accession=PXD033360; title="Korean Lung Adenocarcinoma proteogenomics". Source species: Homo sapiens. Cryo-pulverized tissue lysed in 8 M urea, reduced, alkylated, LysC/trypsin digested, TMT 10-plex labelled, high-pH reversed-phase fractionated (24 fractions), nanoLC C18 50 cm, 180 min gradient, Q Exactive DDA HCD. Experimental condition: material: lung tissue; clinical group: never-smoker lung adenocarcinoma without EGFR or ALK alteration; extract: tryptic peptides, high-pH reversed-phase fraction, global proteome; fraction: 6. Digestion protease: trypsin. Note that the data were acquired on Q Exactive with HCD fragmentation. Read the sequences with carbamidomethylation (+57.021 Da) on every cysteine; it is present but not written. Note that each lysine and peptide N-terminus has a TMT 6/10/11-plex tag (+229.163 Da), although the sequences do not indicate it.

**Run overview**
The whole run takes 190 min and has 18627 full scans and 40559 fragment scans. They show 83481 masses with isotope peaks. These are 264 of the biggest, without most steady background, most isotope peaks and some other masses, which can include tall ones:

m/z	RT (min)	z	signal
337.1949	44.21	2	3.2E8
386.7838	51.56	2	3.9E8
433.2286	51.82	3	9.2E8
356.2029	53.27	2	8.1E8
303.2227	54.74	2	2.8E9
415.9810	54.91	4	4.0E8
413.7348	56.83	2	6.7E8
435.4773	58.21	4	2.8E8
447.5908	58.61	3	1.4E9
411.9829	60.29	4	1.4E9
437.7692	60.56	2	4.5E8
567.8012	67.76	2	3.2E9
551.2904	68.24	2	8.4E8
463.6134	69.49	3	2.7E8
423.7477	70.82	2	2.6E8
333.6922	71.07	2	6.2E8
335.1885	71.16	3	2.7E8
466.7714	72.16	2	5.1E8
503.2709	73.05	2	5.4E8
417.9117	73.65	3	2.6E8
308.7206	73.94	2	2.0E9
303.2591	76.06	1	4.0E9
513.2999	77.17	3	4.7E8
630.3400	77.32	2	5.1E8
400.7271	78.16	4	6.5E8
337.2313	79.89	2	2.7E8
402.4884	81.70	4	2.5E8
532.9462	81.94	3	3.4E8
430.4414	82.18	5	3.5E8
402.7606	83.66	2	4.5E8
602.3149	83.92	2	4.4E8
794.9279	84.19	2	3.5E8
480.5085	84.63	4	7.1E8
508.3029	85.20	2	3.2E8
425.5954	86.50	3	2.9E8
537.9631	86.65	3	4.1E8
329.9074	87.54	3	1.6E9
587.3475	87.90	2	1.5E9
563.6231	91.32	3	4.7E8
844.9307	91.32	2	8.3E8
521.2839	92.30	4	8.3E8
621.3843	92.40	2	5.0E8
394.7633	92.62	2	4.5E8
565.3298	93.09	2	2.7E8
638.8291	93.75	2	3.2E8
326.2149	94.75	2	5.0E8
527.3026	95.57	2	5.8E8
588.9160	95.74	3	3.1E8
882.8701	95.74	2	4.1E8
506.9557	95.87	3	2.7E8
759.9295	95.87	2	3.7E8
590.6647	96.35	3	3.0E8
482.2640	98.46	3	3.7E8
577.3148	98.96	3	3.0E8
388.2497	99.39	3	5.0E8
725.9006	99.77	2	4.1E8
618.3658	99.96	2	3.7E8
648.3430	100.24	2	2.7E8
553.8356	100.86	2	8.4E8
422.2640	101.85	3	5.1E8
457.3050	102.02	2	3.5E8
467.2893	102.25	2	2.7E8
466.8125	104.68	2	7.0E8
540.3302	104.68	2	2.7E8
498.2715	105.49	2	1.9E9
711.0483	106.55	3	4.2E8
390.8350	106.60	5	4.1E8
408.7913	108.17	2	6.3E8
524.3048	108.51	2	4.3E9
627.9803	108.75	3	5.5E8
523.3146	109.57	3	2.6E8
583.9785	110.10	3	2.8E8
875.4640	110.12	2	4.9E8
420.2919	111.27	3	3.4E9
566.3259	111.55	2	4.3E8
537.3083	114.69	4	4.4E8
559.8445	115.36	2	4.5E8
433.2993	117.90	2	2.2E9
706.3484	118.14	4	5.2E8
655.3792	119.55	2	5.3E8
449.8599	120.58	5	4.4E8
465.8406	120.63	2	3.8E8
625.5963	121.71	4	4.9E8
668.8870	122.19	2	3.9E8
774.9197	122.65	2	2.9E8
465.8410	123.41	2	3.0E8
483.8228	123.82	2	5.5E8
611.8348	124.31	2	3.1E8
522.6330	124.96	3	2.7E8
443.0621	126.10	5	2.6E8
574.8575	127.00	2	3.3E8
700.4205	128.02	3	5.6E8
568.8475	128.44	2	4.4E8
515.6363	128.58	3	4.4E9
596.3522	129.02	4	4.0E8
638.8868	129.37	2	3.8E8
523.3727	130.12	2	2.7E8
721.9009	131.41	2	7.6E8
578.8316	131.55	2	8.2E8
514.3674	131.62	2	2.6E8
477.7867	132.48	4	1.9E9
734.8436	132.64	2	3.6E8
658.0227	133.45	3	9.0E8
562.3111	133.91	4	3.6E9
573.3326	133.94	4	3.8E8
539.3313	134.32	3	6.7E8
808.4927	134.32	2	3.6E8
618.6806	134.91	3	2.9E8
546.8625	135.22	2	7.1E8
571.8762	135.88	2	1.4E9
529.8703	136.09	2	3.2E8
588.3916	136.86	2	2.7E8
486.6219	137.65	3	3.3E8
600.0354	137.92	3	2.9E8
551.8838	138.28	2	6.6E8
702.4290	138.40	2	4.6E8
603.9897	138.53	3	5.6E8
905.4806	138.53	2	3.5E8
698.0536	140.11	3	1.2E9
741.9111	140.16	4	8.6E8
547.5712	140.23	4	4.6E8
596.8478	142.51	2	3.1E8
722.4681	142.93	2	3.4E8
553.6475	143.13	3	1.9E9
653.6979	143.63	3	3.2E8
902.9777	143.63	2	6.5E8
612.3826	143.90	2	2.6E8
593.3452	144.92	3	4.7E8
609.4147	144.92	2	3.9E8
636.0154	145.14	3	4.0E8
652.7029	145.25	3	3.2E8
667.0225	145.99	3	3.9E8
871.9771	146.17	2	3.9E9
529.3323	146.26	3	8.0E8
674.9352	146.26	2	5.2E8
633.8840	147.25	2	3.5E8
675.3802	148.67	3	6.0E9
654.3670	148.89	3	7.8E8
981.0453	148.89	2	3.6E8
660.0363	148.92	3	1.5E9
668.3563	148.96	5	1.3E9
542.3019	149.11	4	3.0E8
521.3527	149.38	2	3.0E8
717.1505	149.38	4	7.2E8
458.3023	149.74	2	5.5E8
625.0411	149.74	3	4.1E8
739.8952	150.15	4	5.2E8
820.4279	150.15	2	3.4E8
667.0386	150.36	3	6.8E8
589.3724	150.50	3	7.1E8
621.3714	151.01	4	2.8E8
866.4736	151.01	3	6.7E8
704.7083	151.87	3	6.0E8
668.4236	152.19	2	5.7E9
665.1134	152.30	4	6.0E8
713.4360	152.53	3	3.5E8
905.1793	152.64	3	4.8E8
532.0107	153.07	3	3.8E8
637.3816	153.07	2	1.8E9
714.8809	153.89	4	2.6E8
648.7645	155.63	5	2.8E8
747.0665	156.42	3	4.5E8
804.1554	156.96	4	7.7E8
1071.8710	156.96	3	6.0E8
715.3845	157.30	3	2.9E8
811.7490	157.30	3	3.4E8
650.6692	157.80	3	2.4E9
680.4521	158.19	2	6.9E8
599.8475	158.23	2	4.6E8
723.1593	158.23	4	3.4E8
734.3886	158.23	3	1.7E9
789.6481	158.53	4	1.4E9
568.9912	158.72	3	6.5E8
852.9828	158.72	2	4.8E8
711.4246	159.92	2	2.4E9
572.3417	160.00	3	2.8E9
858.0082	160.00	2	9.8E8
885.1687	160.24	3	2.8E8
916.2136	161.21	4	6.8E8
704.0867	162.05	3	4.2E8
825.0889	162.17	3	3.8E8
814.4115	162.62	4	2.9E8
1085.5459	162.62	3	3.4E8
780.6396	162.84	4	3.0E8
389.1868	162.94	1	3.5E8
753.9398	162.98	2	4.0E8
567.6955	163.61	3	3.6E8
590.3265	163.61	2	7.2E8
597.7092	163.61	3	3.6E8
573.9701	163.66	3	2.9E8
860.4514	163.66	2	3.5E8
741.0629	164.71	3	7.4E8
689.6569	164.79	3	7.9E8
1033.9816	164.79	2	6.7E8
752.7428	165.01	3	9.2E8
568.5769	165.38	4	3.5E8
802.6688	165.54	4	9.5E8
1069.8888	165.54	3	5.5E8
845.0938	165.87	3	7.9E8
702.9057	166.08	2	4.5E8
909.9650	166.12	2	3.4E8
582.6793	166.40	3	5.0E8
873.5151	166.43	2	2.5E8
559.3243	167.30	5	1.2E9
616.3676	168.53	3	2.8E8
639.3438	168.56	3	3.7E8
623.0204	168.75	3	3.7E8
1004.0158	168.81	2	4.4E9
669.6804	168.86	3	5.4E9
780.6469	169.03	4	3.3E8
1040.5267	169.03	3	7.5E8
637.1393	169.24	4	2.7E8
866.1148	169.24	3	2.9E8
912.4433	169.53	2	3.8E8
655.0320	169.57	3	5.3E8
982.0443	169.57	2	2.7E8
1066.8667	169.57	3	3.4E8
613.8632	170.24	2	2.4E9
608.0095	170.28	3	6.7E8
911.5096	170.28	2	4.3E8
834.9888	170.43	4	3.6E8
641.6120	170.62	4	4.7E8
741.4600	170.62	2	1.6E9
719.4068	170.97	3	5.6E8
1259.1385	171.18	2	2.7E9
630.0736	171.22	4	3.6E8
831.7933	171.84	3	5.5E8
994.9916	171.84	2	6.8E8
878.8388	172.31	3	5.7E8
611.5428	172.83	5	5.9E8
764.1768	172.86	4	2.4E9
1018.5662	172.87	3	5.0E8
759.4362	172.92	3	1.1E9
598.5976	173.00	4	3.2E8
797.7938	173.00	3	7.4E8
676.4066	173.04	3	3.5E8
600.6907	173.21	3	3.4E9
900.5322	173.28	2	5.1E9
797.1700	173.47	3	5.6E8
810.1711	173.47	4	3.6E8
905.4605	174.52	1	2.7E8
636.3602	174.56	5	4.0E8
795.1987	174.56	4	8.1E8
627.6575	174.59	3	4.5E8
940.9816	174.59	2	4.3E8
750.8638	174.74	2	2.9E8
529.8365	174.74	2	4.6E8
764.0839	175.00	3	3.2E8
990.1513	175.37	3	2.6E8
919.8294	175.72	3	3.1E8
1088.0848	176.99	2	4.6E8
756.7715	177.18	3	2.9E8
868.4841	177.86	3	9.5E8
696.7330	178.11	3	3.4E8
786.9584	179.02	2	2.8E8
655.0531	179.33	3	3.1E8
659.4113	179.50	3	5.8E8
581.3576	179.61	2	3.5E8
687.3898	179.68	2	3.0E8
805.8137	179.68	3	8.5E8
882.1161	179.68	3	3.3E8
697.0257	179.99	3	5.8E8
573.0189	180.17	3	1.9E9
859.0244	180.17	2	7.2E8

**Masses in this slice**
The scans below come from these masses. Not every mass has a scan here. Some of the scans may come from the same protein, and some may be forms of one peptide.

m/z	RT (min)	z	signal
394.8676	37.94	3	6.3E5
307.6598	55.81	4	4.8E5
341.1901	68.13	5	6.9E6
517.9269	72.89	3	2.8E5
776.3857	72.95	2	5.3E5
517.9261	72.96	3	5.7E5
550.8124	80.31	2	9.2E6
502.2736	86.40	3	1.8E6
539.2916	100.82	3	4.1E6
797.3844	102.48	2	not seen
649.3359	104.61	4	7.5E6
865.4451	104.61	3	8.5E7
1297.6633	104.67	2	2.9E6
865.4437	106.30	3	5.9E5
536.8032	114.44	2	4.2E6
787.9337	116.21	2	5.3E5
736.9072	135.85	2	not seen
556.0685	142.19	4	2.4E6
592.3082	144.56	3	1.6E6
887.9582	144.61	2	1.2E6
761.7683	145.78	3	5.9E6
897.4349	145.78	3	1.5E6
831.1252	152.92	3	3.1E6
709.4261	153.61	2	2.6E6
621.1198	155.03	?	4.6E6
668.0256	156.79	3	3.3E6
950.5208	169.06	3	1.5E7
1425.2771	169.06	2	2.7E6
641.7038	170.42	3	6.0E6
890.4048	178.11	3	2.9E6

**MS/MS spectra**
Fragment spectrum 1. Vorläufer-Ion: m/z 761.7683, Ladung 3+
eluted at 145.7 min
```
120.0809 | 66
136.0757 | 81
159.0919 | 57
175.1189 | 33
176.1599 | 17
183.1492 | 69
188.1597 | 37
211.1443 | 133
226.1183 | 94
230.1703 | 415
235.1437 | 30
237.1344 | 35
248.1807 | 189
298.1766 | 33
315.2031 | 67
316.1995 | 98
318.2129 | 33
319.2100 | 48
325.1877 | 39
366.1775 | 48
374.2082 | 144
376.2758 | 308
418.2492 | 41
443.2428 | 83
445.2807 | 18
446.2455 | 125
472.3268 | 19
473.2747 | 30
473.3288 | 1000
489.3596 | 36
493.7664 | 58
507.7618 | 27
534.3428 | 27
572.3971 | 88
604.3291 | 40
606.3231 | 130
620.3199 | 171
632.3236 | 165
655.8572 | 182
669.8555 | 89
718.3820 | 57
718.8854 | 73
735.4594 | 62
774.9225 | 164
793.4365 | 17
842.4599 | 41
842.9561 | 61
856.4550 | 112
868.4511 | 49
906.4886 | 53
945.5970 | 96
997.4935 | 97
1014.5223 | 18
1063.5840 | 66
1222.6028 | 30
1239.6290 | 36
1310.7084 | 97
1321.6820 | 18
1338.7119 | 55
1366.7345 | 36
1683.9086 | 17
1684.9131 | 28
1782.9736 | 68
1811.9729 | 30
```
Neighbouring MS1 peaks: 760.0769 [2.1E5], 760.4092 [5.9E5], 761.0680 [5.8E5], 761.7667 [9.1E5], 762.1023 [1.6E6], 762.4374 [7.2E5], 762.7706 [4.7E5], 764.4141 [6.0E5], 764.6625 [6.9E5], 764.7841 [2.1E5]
Match: SEWPREPQVPLYVPK (99%)
Assigned peaks: imm Y = 136.0757, imm W = 159.0919, int. PL-CO = 183.1492, int. PL = 211.1443, int. PQ = 226.1183, tag ion = 230.1703, int. PQV = 325.1877, int. PLY = 374.2082, y1 = 376.2758, a2 = 418.2492, b5++ = 443.2428, b2 = 446.2455, int. VPLY = 473.2747, y2 = 473.3288, b6++ = 507.7618, y3 = 572.3971, a3 = 604.3291, b8++ = 620.3199, b3 = 632.3236, b9++ = 669.8555, b10++ = 718.3820, b10++ isotope = 718.8854, y4 = 735.4594, b11++ = 774.9225, b12++ = 856.4550, b5-NH3 = 868.4511, y6 = 945.5970, b6-NH3 = 997.4935, b6 = 1014.5223, b8-NH3 = 1222.6028, b8 = 1239.6290, a9 = 1310.7084, b9-NH3 = 1321.6820, b9 = 1338.7119

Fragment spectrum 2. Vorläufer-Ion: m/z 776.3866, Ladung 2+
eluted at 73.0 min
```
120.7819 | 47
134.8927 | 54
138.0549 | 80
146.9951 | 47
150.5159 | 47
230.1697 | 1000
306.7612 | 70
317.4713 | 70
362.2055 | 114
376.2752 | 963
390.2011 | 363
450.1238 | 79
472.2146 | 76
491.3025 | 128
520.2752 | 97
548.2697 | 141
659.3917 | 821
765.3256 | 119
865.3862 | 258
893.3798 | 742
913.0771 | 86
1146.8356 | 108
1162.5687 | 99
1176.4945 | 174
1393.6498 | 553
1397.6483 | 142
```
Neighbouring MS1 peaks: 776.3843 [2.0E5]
Match: CGTCGQPADK (99%)
Assigned peaks: tag ion = 230.1697, a1 = 362.2055, y1 = 376.2752, b1 = 390.2011, y2 = 491.3025, a3 = 520.2752, b3 = 548.2697, y4 = 659.3917, b5 = 765.3256, a6 = 865.3862, b6 = 893.3798, y9 = 1162.5687, b9 = 1176.4945

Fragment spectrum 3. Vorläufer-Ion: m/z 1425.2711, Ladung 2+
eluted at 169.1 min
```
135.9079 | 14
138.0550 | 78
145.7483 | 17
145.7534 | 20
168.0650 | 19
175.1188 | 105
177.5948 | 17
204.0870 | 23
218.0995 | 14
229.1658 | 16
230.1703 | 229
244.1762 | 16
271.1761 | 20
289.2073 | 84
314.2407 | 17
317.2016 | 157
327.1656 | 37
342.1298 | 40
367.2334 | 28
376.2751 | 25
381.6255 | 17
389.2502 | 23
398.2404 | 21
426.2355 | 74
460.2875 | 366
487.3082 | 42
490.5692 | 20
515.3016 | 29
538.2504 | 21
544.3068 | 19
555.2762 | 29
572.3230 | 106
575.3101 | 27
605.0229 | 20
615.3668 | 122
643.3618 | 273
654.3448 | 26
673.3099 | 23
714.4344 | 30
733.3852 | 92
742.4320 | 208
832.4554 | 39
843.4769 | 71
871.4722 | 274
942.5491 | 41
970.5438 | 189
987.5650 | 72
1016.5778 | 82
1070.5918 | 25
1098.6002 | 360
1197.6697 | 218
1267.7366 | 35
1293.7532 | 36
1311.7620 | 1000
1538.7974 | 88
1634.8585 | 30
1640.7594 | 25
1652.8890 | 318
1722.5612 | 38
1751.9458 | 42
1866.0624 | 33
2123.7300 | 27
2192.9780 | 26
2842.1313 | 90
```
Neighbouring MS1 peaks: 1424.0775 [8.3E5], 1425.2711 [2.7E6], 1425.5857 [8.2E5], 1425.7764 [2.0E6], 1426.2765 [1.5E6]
Match: SPTGAVEVQVPEDPVVALVGTDATLR (99%)
Assigned peaks: y1 = 175.1188, tag ion = 230.1703, y2-NH3 = 271.1761, a1 = 289.2073, b1 = 317.2016, int. PTGA = 327.1656, int. PED = 342.1298, int. PVVA = 367.2334, y3 = 389.2502, int. PTGAV = 426.2355, y4 = 460.2875, a3 = 487.3082, b3 = 515.3016, int. PEDPV = 538.2504, int. PTGAVE = 555.2762, b4 = 572.3230, y5 = 575.3101, a5 = 615.3668, b5 = 643.3618, a6 = 714.4344, y7 = 733.3852, b6 = 742.4320, y8 = 832.4554, a7 = 843.4769, b7 = 871.4722, a8 = 942.5491, b8 = 970.5438, y10 = 1016.5778, b9 = 1098.6002, b10 = 1197.6697, y13-H2O = 1293.7532, y13 = 1311.7620, b13 = 1538.7974, y16-H2O = 1634.8585, y16 = 1652.8890, y17 = 1751.9458

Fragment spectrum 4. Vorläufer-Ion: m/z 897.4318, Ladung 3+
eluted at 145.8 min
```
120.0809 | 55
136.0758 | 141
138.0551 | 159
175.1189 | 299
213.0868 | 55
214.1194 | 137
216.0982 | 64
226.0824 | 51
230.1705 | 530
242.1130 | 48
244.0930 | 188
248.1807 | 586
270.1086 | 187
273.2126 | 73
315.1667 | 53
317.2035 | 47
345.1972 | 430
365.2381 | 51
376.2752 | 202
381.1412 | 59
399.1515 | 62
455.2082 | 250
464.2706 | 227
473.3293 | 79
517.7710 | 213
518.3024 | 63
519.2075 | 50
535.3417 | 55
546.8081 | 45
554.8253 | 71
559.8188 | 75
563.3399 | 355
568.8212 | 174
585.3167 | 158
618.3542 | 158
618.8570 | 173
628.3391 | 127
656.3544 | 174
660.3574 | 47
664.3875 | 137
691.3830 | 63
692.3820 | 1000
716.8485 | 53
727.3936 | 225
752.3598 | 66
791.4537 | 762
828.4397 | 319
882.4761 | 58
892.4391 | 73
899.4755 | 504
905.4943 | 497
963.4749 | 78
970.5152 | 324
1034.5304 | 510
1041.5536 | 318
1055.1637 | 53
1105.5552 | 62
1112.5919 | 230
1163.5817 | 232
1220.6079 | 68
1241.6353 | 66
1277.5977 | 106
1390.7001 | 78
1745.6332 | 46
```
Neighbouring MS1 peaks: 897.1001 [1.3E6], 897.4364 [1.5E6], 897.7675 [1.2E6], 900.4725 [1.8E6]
Match: SFVEVNEEGTEAAAATAAIM(+15.99)M(+15.99)MR (35%) or SFVEVNEEGTEAAAATAAIM(+15.99)MM(+15.99)R (30%) or SFVEVNEEGTEAAAATAAIMM(+15.99)M(+15.99)R (20%)
These differ only in where the modification sits.
Assigned peaks (best match): imm F = 120.0809, y1 = 175.1189, int. AAA = 214.1194, tag ion = 230.1705, int. AAAT = 315.1667, b1 = 317.2035, b2 = 464.2706, a3 = 535.3417, b3 = 563.3399, a4 = 664.3875, b4 = 692.3820, b5 = 791.4537, y8-CH4SO = 892.4391, b6 = 905.4943, y9-CH4SO = 963.4749, b7 = 1034.5304, y11-CH4SO = 1105.5552, b8 = 1163.5817, b9 = 1220.6079

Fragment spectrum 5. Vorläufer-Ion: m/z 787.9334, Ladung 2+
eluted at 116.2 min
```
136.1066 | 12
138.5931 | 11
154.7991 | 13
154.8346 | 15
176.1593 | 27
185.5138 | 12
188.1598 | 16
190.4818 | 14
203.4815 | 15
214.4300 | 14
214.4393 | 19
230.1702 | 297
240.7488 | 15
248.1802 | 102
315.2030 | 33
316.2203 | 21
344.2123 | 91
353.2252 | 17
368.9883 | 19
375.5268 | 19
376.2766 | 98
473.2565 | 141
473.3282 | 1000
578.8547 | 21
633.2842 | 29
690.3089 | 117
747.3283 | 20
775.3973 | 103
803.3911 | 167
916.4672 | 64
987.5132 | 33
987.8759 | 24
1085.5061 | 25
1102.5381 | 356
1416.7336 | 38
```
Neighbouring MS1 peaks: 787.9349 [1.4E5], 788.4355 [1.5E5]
Match: NECGILADPK (99%)
Assigned peaks: tag ion = 230.1702, a1 = 316.2203, b1 = 344.2123, y1 = 376.2766, b2 = 473.2565, y2 = 473.3282, b3 = 633.2842, b4 = 690.3089, a5 = 775.3973, b5 = 803.3911, b6 = 916.4672, b7 = 987.5132, b8-NH3 = 1085.5061, b8 = 1102.5381

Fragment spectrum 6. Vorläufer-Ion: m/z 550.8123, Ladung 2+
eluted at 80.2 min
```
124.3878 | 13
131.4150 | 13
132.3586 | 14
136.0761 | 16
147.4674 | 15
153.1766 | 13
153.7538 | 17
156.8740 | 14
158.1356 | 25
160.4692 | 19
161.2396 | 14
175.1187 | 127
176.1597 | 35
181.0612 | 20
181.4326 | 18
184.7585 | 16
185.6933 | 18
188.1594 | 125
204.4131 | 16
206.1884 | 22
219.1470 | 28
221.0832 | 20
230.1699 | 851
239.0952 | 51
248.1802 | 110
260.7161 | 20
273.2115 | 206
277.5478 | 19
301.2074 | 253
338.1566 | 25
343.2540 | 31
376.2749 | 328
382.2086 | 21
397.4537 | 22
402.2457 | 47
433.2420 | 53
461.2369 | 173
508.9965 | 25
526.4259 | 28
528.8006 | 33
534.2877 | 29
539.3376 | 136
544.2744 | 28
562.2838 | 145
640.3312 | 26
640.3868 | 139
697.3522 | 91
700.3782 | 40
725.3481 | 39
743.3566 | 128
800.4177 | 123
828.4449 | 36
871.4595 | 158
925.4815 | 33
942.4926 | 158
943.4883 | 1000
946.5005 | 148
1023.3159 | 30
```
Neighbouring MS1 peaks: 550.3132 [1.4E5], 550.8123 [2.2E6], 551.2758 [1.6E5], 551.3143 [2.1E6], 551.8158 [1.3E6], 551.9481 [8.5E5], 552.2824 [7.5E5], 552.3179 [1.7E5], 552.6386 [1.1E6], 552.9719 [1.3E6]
Match: no peptide assigned

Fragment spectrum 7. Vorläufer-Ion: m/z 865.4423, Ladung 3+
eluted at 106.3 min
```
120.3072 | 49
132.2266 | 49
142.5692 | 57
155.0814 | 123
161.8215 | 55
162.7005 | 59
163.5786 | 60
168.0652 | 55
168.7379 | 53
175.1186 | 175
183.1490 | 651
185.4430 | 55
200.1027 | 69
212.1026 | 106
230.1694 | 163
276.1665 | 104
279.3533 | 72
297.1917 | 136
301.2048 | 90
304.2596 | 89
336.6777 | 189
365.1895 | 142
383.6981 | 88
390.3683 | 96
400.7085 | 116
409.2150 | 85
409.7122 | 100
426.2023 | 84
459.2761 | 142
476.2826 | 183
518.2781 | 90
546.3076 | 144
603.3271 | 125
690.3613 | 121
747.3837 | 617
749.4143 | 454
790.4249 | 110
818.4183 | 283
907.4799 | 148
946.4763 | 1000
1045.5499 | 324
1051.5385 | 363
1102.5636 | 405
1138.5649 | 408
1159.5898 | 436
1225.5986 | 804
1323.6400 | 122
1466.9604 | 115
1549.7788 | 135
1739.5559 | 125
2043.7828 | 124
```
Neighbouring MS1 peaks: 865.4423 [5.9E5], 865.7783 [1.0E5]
Match: ASASGSGAQVGGPISSGSSASSVTVTR (99%)
Assigned peaks: int. GP = 155.0814, y1 = 175.1186, int. AQ = 200.1027, int. GGP = 212.1026, tag ion = 230.1694, y2 = 276.1665, b1 = 301.2048, b3 = 459.2761, y4 = 476.2826, b4 = 546.3076, b5 = 603.3271, b6 = 690.3613, b7 = 747.3837, y7 = 749.4143, a8 = 790.4249, b8 = 818.4183, y9 = 907.4799, b9 = 946.4763, b10 = 1045.5499, y11 = 1051.5385, b11 = 1102.5636, y12 = 1138.5649, b12 = 1159.5898, y13 = 1225.5986, y17 = 1549.7788

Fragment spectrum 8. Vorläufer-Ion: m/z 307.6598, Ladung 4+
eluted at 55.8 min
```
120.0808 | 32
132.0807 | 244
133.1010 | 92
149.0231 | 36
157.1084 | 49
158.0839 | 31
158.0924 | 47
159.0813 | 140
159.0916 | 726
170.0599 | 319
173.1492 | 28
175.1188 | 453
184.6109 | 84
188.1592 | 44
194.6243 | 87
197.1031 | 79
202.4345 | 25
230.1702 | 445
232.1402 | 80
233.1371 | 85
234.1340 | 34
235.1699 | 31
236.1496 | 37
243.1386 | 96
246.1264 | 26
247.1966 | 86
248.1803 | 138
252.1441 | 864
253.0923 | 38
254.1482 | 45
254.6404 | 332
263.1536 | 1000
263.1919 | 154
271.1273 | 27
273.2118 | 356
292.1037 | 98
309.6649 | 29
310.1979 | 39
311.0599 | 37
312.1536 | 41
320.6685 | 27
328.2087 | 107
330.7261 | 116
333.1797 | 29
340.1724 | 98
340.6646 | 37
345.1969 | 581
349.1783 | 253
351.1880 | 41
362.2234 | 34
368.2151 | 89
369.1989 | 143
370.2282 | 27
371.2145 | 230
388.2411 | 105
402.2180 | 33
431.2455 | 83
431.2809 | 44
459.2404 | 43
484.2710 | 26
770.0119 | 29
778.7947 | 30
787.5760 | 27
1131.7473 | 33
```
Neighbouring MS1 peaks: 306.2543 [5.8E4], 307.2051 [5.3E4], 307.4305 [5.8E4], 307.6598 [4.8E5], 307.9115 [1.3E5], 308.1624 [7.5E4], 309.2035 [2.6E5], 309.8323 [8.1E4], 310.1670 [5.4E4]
Match: DWGDHGRR (99%)
Assigned peaks: y1-H2O = 157.1084, y1-NH3 = 158.0924, imm W = 159.0916, y1 = 175.1188, y3++ = 194.6243, tag ion = 230.1702, int. DH = 253.0923, y4-NH3++ = 254.6404, y4++ = 263.1536, y5-NH3++ = 312.1536, y5++ = 320.6685, y6-H2O++ = 340.1724, y6-NH3++ = 340.6646, b1 = 345.1969, y6++ = 349.1783, int. HGR = 351.1880, y3-H2O = 370.2282, y3-NH3 = 371.2145, y3 = 388.2411

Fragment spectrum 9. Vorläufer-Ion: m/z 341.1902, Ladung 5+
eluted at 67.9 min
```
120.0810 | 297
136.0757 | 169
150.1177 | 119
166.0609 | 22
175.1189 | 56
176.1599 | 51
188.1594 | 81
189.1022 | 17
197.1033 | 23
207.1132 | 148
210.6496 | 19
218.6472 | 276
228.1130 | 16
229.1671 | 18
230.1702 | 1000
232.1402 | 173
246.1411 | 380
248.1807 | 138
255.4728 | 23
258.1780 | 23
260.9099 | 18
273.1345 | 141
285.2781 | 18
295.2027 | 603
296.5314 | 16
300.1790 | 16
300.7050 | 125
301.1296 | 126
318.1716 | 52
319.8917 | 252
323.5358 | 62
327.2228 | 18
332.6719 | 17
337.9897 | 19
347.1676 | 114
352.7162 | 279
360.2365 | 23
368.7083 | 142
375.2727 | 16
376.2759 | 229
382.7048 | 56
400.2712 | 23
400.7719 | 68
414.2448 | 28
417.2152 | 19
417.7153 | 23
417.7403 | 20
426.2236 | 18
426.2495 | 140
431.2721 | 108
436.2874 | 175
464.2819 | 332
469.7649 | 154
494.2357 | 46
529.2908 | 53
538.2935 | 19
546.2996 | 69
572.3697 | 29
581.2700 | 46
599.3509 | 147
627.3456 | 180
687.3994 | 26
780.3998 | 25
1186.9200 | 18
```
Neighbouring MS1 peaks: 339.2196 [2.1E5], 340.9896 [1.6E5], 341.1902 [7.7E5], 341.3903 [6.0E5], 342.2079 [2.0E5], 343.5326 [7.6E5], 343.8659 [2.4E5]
Match: PHYHSFDGRK (99%)
Assigned peaks: imm F = 120.0810, imm Y = 136.0757, tag ion = 230.1702, b4+++ = 255.4728, y2-NH3++ = 258.1780, int. HY-CO = 273.1345, y3++ = 295.2027, int. HY = 301.1296, b1 = 327.2228, y4++ = 352.7162, y1 = 376.2759, b4++ = 382.7048, b5-H2O++ = 417.2152, y5-NH3++ = 417.7403, b5++ = 426.2236, y5++ = 426.2495, a2 = 436.2874, b2 = 464.2819, y6++ = 469.7649, y7-H2O++ = 529.2908, y7++ = 538.2935, y3-NH3 = 572.3697, a3 = 599.3509, b3 = 627.3456, y4-NH3 = 687.3994

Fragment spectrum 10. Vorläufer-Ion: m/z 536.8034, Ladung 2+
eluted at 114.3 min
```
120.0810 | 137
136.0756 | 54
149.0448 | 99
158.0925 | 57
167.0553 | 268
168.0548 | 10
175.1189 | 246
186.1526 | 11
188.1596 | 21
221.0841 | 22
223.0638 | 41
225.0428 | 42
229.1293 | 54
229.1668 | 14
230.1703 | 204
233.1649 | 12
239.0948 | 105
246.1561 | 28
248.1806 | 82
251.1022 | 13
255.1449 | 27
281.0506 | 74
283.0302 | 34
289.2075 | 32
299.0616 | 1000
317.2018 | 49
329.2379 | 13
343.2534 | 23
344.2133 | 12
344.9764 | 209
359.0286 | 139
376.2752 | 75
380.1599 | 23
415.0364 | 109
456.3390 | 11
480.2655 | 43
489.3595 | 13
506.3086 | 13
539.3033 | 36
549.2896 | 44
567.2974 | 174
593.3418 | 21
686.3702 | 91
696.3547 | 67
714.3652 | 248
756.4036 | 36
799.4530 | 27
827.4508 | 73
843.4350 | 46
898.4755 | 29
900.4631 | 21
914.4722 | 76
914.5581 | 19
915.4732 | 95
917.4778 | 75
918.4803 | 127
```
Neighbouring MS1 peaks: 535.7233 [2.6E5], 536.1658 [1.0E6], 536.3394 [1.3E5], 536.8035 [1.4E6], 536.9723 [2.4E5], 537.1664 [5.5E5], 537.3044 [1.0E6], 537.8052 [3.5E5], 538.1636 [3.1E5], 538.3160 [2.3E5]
Match: SYSFIAR (99%)
Assigned peaks: imm F = 120.0810, imm Y = 136.0756, y1-NH3 = 158.0925, y1 = 175.1189, y2-NH3 = 229.1293, tag ion = 230.1703, y2 = 246.1561, a1 = 289.2075, b1 = 317.2018, b2 = 480.2655, y4 = 506.3086, a3 = 539.3033, b3-H2O = 549.2896, b3 = 567.2974, y5 = 593.3418, a4 = 686.3702, b4-H2O = 696.3547, b4 = 714.3652, y6 = 756.4036, a5 = 799.4530, b5 = 827.4508

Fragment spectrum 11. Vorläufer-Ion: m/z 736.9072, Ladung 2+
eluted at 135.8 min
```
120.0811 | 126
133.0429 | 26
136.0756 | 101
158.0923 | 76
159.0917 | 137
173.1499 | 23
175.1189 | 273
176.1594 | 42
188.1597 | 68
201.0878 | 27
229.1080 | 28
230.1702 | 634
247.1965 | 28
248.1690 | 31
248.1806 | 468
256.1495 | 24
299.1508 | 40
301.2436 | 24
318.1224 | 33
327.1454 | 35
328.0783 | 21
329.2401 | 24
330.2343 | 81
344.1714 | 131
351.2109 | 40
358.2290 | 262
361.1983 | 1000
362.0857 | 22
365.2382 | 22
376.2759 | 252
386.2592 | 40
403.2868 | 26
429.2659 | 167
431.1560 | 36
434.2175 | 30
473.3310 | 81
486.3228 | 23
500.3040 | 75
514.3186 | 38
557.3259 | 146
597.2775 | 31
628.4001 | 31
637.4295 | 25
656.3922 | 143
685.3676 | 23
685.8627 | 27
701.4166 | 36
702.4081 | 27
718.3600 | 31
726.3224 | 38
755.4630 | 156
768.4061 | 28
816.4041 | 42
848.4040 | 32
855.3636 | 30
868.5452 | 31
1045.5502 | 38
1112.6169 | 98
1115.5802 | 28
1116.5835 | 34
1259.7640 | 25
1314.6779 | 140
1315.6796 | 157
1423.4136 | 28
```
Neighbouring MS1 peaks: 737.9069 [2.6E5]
Match: QAAGVVIEDWR (99%)
Assigned peaks: y1-NH3 = 158.0923, imm W = 159.0917, y1 = 175.1189, tag ion = 230.1702, a1 = 330.2343, y2-NH3 = 344.1714, b1 = 358.2290, y2 = 361.1983, b2 = 429.2659, int. EDW = 431.1560, b3 = 500.3040, b4 = 557.3259, a5 = 628.4001, b5 = 656.3922, b6 = 755.4630, b7 = 868.5452, b9 = 1112.6169, y10 = 1115.5802, y10 isotope = 1116.5835

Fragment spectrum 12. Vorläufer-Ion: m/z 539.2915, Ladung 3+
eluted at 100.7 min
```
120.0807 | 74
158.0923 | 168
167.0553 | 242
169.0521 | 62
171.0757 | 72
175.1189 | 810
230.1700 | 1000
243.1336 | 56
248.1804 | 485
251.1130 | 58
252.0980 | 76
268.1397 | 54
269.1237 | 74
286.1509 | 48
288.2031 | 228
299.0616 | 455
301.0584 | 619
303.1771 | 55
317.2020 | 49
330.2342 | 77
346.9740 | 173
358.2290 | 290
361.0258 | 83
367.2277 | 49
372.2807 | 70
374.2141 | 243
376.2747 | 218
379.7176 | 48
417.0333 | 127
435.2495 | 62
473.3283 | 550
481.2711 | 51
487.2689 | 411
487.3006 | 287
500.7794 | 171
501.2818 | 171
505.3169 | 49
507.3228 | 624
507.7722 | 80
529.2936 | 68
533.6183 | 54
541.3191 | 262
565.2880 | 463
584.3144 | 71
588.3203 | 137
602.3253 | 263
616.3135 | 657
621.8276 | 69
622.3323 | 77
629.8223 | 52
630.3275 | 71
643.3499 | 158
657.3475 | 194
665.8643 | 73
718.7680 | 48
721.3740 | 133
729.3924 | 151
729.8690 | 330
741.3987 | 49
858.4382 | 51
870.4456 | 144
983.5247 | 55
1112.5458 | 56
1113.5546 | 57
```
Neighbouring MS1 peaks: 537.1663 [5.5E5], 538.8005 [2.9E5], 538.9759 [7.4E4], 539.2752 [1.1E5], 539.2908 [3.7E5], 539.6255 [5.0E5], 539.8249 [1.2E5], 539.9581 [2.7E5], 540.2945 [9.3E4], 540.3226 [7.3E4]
Match: QEELERDLAQR (99%)
Assigned peaks: y1-NH3 = 158.0923, y1 = 175.1189, tag ion = 230.1700, int. EL = 243.1336, y2-NH3 = 286.1509, y2 = 303.1771, a1 = 330.2342, b1 = 358.2290, y3 = 374.2141, y6++ = 379.7176, b2 = 487.2689, y4 = 487.3006, y8++ = 500.7794, y8++ isotope = 501.2818, b6++ = 507.7722, p-NH3+++ = 533.6183, b7++ = 565.2880, y5-H2O = 584.3144, a3 = 588.3203, y5 = 602.3253, b3 = 616.3135, b8++ = 621.8276, b8++ isotope = 622.3323, y10++ = 629.8223, y10++ isotope = 630.3275, b9++ = 657.3475, b10++ = 721.3740, b4 = 729.3924, y6-NH3 = 741.3987, b5 = 858.4382, y7-NH3 = 870.4456, y8-NH3 = 983.5247, b7-NH3 = 1112.5458, b7-NH3 isotope = 1113.5546

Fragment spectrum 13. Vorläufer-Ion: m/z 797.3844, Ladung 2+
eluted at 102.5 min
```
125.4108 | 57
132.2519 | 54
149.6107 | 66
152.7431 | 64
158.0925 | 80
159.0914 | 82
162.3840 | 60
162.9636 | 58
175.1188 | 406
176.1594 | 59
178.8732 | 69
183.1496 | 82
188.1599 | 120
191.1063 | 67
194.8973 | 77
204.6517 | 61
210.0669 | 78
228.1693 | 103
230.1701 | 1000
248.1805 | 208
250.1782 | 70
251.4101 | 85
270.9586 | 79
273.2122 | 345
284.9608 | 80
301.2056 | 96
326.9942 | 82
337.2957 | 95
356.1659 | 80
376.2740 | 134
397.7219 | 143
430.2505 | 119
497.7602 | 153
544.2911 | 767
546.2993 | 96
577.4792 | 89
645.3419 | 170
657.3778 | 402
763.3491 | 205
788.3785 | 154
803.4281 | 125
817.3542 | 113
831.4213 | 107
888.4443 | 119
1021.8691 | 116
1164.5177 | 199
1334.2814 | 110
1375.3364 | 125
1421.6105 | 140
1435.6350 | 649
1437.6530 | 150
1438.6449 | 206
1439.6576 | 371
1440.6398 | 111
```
Match: AQ(+0.98)NTWGCGNSLR (99%)
Assigned peaks: y1-NH3 = 158.0925, imm W = 159.0914, y1 = 175.1188, tag ion = 230.1701, a1 = 273.2122, b1 = 301.2056, b2 = 430.2505, b3 = 544.2911, y5 = 546.2993, b4 = 645.3419, y7 = 763.3491, p-H2O++ = 788.3785, a5 = 803.4281, b5 = 831.4213, b6 = 888.4443, y10 = 1164.5177

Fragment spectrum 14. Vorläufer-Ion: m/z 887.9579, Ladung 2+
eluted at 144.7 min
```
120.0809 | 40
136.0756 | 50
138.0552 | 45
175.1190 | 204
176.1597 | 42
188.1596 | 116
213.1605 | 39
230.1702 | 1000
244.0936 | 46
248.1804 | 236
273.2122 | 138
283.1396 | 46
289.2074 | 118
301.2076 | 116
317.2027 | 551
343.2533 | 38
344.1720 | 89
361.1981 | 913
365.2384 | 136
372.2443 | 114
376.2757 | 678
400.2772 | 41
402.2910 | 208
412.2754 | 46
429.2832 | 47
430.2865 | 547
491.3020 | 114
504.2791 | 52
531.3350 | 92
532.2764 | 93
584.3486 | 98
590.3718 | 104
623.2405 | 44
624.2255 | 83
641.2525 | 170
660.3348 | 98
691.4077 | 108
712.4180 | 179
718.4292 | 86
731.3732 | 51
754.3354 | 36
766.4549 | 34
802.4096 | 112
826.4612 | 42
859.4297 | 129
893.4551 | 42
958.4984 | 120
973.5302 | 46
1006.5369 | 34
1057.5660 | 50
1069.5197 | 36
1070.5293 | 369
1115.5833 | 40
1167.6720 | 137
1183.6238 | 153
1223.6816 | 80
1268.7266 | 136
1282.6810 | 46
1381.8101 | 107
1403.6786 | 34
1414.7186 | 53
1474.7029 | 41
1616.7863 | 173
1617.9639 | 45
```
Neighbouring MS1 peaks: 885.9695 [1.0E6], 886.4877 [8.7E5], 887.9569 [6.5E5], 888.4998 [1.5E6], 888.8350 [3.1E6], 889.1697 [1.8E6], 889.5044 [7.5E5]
Relative to scan 11, the neutral mass is about 302.10 Da heavier. Recurring here: that scan's y1, y2 and y10. Shifted by that mass: scan 11's b1 to 660.3348 (b4 here), b2 to 731.3732 (b5 here), b3 to 802.4096 (b6 here), b4 to 859.4297 (b7 here), b5 to 958.4984 (b8 here).
Match: AACQAAGVVIEDWR (99%)
Assigned peaks: y1 = 175.1190, tag ion = 230.1702, a1 = 273.2122, b1 = 301.2076, y2-NH3 = 344.1720, y2 = 361.1981, b2 = 372.2443, a3 = 504.2791, b3 = 532.2764, b4 = 660.3348, b5 = 731.3732, b6 = 802.4096, b7 = 859.4297, b8 = 958.4984, b9 = 1057.5660, y10 = 1115.5833, y12 = 1403.6786, b12 = 1414.7186, y13 = 1474.7029

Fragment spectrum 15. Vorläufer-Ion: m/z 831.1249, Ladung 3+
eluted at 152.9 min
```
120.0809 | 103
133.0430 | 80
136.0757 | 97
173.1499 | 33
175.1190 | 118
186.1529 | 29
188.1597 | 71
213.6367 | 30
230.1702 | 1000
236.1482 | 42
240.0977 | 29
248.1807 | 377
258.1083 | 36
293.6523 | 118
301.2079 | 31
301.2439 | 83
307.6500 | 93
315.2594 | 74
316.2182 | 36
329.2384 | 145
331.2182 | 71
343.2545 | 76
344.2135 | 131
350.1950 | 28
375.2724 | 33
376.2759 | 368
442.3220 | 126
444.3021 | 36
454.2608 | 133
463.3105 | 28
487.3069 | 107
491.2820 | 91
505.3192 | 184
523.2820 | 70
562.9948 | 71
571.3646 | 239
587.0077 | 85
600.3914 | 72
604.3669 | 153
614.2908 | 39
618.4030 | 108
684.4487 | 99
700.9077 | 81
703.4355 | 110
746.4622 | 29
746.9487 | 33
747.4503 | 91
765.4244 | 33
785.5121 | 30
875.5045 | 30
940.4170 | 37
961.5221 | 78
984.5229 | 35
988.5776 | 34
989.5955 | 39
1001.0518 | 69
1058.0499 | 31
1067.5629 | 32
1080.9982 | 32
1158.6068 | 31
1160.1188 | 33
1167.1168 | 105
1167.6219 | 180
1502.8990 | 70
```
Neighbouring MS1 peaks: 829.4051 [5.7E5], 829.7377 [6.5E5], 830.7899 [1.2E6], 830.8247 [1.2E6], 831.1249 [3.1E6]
Match: NFLVEEEQRQLQELEK at M+1 (99%)
Assigned peaks: imm F = 120.0809, tag ion = 230.1702, a1 = 316.2182, b1 = 344.2135, y1 = 376.2759, y2-H2O = 487.3069, b2 = 491.2820, y2 = 505.3192, y3-H2O = 600.3914, b3 = 604.3669, y3 = 618.4030, y9++ = 700.9077, b4 = 703.4355, y4 = 747.4503, y10++ = 765.4244, y5 = 875.5045, b6 = 961.5221, b14-H2O++ = 984.5229, b15++ = 1058.0499

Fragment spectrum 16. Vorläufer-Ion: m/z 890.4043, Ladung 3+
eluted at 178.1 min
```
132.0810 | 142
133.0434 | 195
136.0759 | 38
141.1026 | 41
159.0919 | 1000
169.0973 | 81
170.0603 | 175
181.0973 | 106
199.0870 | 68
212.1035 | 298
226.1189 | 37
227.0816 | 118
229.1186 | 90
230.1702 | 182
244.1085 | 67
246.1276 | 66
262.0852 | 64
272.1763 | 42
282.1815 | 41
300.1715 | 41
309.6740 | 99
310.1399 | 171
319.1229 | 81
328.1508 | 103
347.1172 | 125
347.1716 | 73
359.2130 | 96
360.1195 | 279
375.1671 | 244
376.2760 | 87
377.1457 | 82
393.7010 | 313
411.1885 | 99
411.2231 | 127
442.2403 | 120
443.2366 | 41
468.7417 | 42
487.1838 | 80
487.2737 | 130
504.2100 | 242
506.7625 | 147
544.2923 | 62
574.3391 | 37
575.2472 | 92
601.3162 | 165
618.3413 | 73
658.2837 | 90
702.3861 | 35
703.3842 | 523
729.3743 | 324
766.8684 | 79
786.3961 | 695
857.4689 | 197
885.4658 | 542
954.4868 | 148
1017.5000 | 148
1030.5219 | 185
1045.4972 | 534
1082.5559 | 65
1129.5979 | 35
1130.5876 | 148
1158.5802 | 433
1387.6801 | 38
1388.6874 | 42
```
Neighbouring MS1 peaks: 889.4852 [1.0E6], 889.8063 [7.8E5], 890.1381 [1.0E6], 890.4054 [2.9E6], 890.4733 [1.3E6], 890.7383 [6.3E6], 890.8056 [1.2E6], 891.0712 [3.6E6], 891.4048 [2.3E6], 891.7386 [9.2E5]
Match: EQGGQGVCLPNYEATCWLWGD (99%)
Assigned peaks: imm C(cam) = 133.0434, imm Y = 136.0759, imm W = 159.0919, tag ion = 230.1702, b1 = 359.2130, int. PNY = 375.1671, y3 = 377.1457, b2 = 487.2737, int. PNYE = 504.2100, b3 = 544.2923, int. PNYEA = 575.2472, b4 = 601.3162, b5 = 729.3743, b6 = 786.3961, a7 = 857.4689, b7 = 885.4658, a8 = 1017.5000, b8 = 1045.4972, a9 = 1130.5876, b9 = 1158.5802

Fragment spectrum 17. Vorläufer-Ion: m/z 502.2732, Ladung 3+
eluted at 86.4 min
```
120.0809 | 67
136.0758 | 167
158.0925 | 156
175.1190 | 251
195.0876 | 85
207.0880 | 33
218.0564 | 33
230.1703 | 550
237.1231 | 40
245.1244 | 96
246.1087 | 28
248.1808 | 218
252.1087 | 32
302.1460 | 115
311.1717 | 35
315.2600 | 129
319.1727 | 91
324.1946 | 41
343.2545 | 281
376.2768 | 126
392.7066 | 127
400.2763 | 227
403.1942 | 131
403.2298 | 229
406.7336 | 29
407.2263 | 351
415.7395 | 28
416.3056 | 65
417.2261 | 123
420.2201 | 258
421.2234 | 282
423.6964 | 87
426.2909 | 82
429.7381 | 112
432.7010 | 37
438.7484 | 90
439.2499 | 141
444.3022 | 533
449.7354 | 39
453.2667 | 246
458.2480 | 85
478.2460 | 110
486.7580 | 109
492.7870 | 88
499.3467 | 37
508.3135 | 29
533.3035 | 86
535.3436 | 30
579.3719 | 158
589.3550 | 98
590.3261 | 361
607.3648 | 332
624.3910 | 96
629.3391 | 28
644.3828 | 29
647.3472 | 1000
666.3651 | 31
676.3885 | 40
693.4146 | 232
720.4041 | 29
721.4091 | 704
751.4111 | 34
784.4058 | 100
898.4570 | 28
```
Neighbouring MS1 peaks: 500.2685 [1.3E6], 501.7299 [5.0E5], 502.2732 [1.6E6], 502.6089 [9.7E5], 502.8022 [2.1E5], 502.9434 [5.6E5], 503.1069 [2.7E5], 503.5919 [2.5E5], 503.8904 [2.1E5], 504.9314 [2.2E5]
Match: LTYNHGGITGSR (99%)
Assigned peaks: imm Y = 136.0758, y1-NH3 = 158.0925, y1 = 175.1190, int. HG = 195.0876, tag ion = 230.1703, y2-NH3 = 245.1244, int. TGS = 246.1087, int. NH = 252.1087, y3-NH3 = 302.1460, a1 = 315.2600, y3 = 319.1727, b1 = 343.2545, y8++ = 392.7066, y4-NH3 = 403.1942, a2 = 416.3056, y4 = 420.2201, b5-NH3++ = 421.2234, b2-H2O = 426.2909, b5++ = 429.7381, b2 = 444.3022, b6++ = 458.2480, b7-NH3++ = 478.2460, b7++ = 486.7580, y5 = 533.3035, a3 = 579.3719, b3-H2O = 589.3550, y6 = 590.3261, b3 = 607.3648, y7-H2O = 629.3391, y7 = 647.3472, a4 = 693.4146, b4 = 721.4091, y8 = 784.4058, y9 = 898.4570

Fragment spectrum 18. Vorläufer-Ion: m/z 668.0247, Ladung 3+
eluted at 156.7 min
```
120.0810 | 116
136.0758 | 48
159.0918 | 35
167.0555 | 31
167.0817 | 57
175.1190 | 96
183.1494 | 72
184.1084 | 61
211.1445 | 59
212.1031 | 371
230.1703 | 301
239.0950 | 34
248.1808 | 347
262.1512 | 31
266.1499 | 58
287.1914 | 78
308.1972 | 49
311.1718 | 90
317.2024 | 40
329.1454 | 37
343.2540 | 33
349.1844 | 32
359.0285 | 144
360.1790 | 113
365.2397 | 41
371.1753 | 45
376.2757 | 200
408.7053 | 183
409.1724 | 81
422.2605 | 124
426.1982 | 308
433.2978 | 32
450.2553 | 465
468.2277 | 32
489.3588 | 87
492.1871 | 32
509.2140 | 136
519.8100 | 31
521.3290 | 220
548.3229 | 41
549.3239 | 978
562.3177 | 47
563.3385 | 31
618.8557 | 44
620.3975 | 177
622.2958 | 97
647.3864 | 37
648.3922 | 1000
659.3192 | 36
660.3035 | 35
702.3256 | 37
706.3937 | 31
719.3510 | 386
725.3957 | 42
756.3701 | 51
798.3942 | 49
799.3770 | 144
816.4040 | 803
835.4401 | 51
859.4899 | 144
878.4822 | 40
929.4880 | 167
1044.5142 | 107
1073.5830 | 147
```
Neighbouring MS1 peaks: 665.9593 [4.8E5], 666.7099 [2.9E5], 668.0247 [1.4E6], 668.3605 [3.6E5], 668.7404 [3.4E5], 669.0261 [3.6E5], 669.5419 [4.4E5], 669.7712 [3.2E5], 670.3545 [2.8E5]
Match: GYVVPNVDLPPLCSSR (99%)
Assigned peaks: imm Y = 136.0758, y1 = 175.1190, int. LP-CO = 183.1494, int. PN-CO = 184.1084, int. LP = 211.1445, int. PN = 212.1031, tag ion = 230.1703, y2 = 262.1512, b1 = 287.1914, int. LPP = 308.1972, int. VPN = 311.1718, int. NVD = 329.1454, y3 = 349.1844, y6++ = 360.1790, int. PLC = 371.1753, y7++ = 408.7053, a2 = 422.2605, int. PNVD = 426.1982, b2 = 450.2553, int. PPLC = 468.2277, y4-NH3 = 492.1871, y4 = 509.2140, a3 = 521.3290, b3 = 549.3239, a4 = 620.3975, y5 = 622.2958, b4 = 648.3922, y6-NH3 = 702.3256, y6 = 719.3510, y7-H2O = 798.3942, y7-NH3 = 799.3770, y7 = 816.4040, b6 = 859.4899, y8 = 929.4880, y9 = 1044.5142, b8 = 1073.5830

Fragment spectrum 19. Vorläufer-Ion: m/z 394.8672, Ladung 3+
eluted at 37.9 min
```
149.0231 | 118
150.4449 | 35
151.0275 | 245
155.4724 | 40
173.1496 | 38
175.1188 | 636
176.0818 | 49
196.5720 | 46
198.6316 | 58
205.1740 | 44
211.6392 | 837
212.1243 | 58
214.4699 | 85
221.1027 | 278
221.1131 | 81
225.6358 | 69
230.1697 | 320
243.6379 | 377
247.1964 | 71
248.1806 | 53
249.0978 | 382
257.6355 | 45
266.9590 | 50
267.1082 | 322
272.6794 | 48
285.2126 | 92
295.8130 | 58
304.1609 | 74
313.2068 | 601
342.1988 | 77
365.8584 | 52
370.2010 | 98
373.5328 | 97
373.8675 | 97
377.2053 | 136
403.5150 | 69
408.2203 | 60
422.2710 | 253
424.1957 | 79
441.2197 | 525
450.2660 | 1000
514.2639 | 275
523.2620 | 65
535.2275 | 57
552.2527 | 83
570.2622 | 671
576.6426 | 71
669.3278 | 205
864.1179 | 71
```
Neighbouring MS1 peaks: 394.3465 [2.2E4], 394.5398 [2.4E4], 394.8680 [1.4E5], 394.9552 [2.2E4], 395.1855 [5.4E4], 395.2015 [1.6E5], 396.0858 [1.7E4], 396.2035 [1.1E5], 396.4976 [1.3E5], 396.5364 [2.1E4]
Match: M(+15.99)HVEHER (99%)
Assigned peaks: y1 = 175.1188, y3++ = 221.1131, tag ion = 230.1697, b2++ = 257.6355, y2 = 304.1609, p-CH4SO+++ = 373.5328, p-CH4SO+++ isotope = 373.8675, b1 = 377.2053, y3-NH3 = 424.1957, y3 = 441.2197, b2-CH4SO = 450.2660, b2 = 514.2639, y4-H2O = 552.2527, y4 = 570.2622, y5 = 669.3278

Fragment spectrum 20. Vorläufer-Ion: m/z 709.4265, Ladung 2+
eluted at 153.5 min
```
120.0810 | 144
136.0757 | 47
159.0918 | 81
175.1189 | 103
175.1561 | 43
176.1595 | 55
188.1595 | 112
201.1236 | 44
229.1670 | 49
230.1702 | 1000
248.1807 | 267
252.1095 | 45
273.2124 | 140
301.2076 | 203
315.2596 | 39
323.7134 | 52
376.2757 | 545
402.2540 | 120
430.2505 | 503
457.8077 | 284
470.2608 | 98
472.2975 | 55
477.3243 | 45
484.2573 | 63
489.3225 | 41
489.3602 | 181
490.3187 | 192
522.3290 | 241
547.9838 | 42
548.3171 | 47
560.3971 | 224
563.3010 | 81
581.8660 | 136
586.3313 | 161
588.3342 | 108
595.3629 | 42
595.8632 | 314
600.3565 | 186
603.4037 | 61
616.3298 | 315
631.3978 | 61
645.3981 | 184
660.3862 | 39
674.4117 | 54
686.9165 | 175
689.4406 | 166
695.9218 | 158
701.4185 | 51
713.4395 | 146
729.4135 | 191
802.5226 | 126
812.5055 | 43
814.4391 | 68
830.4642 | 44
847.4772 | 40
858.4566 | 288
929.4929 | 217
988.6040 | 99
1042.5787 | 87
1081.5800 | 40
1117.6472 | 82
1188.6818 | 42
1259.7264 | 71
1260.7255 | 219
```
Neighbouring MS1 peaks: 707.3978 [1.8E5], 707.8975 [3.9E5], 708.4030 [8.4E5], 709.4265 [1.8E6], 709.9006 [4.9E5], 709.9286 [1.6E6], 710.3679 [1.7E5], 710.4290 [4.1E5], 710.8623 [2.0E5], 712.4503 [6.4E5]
Match: AEWIEAIK (99%)
Assigned peaks: imm W = 159.0918, tag ion = 230.1702, a1 = 273.2124, b1 = 301.2076, y1 = 376.2757, a2 = 402.2540, b2 = 430.2505, y2 = 489.3602, y3 = 560.3971, a3 = 588.3342, b3 = 616.3298, y4 = 689.4406, a4 = 701.4185, b4 = 729.4135, y5 = 802.5226, a5 = 830.4642, b5 = 858.4566, b6 = 929.4929, y6 = 988.6040, b7 = 1042.5787, y7 = 1117.6472

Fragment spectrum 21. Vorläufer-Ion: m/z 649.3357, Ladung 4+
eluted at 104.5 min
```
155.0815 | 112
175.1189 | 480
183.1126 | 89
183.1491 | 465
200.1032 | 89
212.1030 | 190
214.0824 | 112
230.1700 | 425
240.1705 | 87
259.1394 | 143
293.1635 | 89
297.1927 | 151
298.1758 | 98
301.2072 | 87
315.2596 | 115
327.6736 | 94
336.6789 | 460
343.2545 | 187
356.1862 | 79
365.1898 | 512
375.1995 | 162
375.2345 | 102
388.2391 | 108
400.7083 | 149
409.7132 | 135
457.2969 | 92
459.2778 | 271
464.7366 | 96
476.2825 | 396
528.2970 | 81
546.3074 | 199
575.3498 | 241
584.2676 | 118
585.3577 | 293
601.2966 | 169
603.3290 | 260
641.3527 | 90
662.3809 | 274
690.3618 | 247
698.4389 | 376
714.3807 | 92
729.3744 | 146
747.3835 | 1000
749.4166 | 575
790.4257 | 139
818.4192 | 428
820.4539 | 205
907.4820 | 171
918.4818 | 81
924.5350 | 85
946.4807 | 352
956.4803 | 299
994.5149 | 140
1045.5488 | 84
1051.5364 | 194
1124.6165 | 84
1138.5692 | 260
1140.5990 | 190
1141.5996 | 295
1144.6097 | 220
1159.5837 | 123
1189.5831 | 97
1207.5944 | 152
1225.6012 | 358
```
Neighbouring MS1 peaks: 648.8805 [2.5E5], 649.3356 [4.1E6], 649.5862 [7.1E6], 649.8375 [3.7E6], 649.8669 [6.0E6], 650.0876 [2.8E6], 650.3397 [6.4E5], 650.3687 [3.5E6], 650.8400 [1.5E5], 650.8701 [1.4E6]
The same neutral mass as scan 7, in a different charge state, but 2 min earlier. Recurring here: scan 7's b12, y1, y4, y7, y9, y11, y12 and y13.
Match: ASASGSGAQVGGPISSGSSASSVTVTR (99%)
Assigned peaks: int. GP = 155.0815, y1 = 175.1189, int. AQ = 200.1032, int. GGP = 212.1030, tag ion = 230.1700, y2-NH3 = 259.1394, int. PIS = 298.1758, b1 = 301.2072, y3 = 375.2345, b2 = 388.2391, b3 = 459.2778, y4 = 476.2825, b4-H2O = 528.2970, b4 = 546.3074, y5 = 575.3498, b5 = 603.3290, y6 = 662.3809, b6 = 690.3618, b7-H2O = 729.3744, b7 = 747.3835, y7 = 749.4166, a8 = 790.4257, b8 = 818.4192, y8 = 820.4539, y9 = 907.4820, a9 = 918.4818, b9 = 946.4807, y10 = 994.5149, b10 = 1045.5488, y11 = 1051.5364, y12 = 1138.5692, b12 = 1159.5837, y13-H2O = 1207.5944, y13 = 1225.6012

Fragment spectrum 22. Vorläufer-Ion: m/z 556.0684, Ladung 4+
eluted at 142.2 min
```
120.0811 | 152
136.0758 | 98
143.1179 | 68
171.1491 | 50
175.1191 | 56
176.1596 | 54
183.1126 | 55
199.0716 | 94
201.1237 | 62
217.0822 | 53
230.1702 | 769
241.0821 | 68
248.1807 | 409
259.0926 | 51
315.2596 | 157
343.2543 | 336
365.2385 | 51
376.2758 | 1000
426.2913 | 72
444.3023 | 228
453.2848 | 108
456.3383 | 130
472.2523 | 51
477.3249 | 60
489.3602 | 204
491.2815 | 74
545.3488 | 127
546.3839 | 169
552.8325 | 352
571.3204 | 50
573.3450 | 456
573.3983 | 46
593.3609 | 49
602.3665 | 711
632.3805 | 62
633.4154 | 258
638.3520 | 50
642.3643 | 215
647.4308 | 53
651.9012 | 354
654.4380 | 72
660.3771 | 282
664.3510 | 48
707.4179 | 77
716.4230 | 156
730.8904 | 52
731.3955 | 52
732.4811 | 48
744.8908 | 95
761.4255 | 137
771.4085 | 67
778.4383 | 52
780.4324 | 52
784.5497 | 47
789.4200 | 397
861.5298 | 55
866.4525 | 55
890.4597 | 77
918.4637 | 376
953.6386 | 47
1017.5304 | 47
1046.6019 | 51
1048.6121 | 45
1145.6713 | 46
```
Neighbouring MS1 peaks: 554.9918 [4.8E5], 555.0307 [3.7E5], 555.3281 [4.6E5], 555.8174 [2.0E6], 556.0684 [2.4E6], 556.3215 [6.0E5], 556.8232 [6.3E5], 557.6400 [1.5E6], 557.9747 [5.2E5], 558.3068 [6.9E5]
Match: ITESEEVVSREVSGIK at M+1 (99%)
Assigned peaks: int. ES-H2O = 199.0716, int. ES = 217.0822, tag ion = 230.1702, int. EE-H2O = 241.0821, int. EE = 259.0926, a1 = 315.2596, b1 = 343.2543, y1 = 376.2758, b2-H2O = 426.2913, b2 = 444.3023, int. VSRE = 472.2523, y2 = 489.3602, a3 = 545.3488, y3 = 546.3839, y8++ = 552.8325, b3 = 573.3450, y9-H2O++ = 593.3609, y9++ = 602.3665, a4 = 632.3805, y4 = 633.4154, b4-H2O = 642.3643, y10++ = 651.9012, b4 = 660.3771, y11-H2O++ = 707.4179, y11++ = 716.4230, y5 = 732.4811, b11++ = 744.8908, a5 = 761.4255, b5-H2O = 771.4085, b5 = 789.4200, y6 = 861.5298, b14++ = 866.4525, b6 = 918.4637, b7 = 1017.5304

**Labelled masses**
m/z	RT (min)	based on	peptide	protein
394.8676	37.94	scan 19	M(+15.99)HVEHER	SAFB
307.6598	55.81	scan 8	DWGDHGRR	SAFB
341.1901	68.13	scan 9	PHYHSFDGRK	FCGBP
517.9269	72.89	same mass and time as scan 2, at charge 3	CGTCGQPADK	LMNA
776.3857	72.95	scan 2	CGTCGQPADK	LMNA
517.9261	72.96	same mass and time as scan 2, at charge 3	CGTCGQPADK	LMNA
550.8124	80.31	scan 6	unknown	-
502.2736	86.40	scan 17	LTYNHGGITGSR	FCGBP
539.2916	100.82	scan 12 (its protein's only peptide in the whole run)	QEELERDLAQR	TRIOBP (rests on one peptide)
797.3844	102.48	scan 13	AQ(+0.98)NTWGCGNSLR	LMNA
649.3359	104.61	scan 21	ASASGSGAQVGGPISSGSSASSVTVTR	LMNA
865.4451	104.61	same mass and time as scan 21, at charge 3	ASASGSGAQVGGPISSGSSASSVTVTR	LMNA
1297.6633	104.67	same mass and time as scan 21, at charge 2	ASASGSGAQVGGPISSGSSASSVTVTR	LMNA
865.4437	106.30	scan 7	ASASGSGAQVGGPISSGSSASSVTVTR	LMNA
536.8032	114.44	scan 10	SYSFIAR	CHERP
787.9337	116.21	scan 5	NECGILADPK	FCGBP
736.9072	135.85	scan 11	QAAGVVIEDWR	FCGBP
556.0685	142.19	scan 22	ITESEEVVSREVSGIK at M+1	LMNA
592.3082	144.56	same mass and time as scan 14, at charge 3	AACQAAGVVIEDWR	FCGBP
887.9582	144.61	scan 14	AACQAAGVVIEDWR	FCGBP
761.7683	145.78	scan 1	SEWPREPQVPLYVPK	EPS8L2
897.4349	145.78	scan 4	SFVEVNEEGTEAAAATAAIM(+15.99)M(+15.99)MR (site uncertain)	SERPINB6
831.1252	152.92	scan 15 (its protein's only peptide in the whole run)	NFLVEEEQRQLQELEK at M+1	TRIM21 (rests on one peptide)
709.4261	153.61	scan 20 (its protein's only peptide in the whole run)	AEWIEAIK	PLEK2 (rests on one peptide)
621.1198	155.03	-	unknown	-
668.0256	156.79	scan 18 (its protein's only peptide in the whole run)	GYVVPNVDLPPLCSSR	EXOSC8 (rests on one peptide)
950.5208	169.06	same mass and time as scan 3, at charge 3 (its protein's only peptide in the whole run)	SPTGAVEVQVPEDPVVALVGTDATLR	CD276 (rests on one peptide)
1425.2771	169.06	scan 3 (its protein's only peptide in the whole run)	SPTGAVEVQVPEDPVVALVGTDATLR	CD276 (rests on one peptide)
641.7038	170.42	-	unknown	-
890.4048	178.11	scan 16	EQGGQGVCLPNYEATCWLWGD	FCGBP

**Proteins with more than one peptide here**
- Scans 2, 7, 13, 21 and 22: 4 peptides of Prelamin-A/C (LMNA, P02545). These scans cover residues 63-78, 516-527 and 588-624 of its 664 residues.
- Scans 5, 9, 11, 14, 16 and 17: 6 peptides of IgGFc-binding protein (FCGBP, Q9Y6R7). These scans cover residues 276-287, 1063-1072, 1658-1688 and 1928-1941 of its 5405 residues.
- Scans 8 and 19: 2 peptides of Scaffold attachment factor B1 (SAFB, Q15424). These scans cover residues 674-680 and 820-827 of its 915 residues.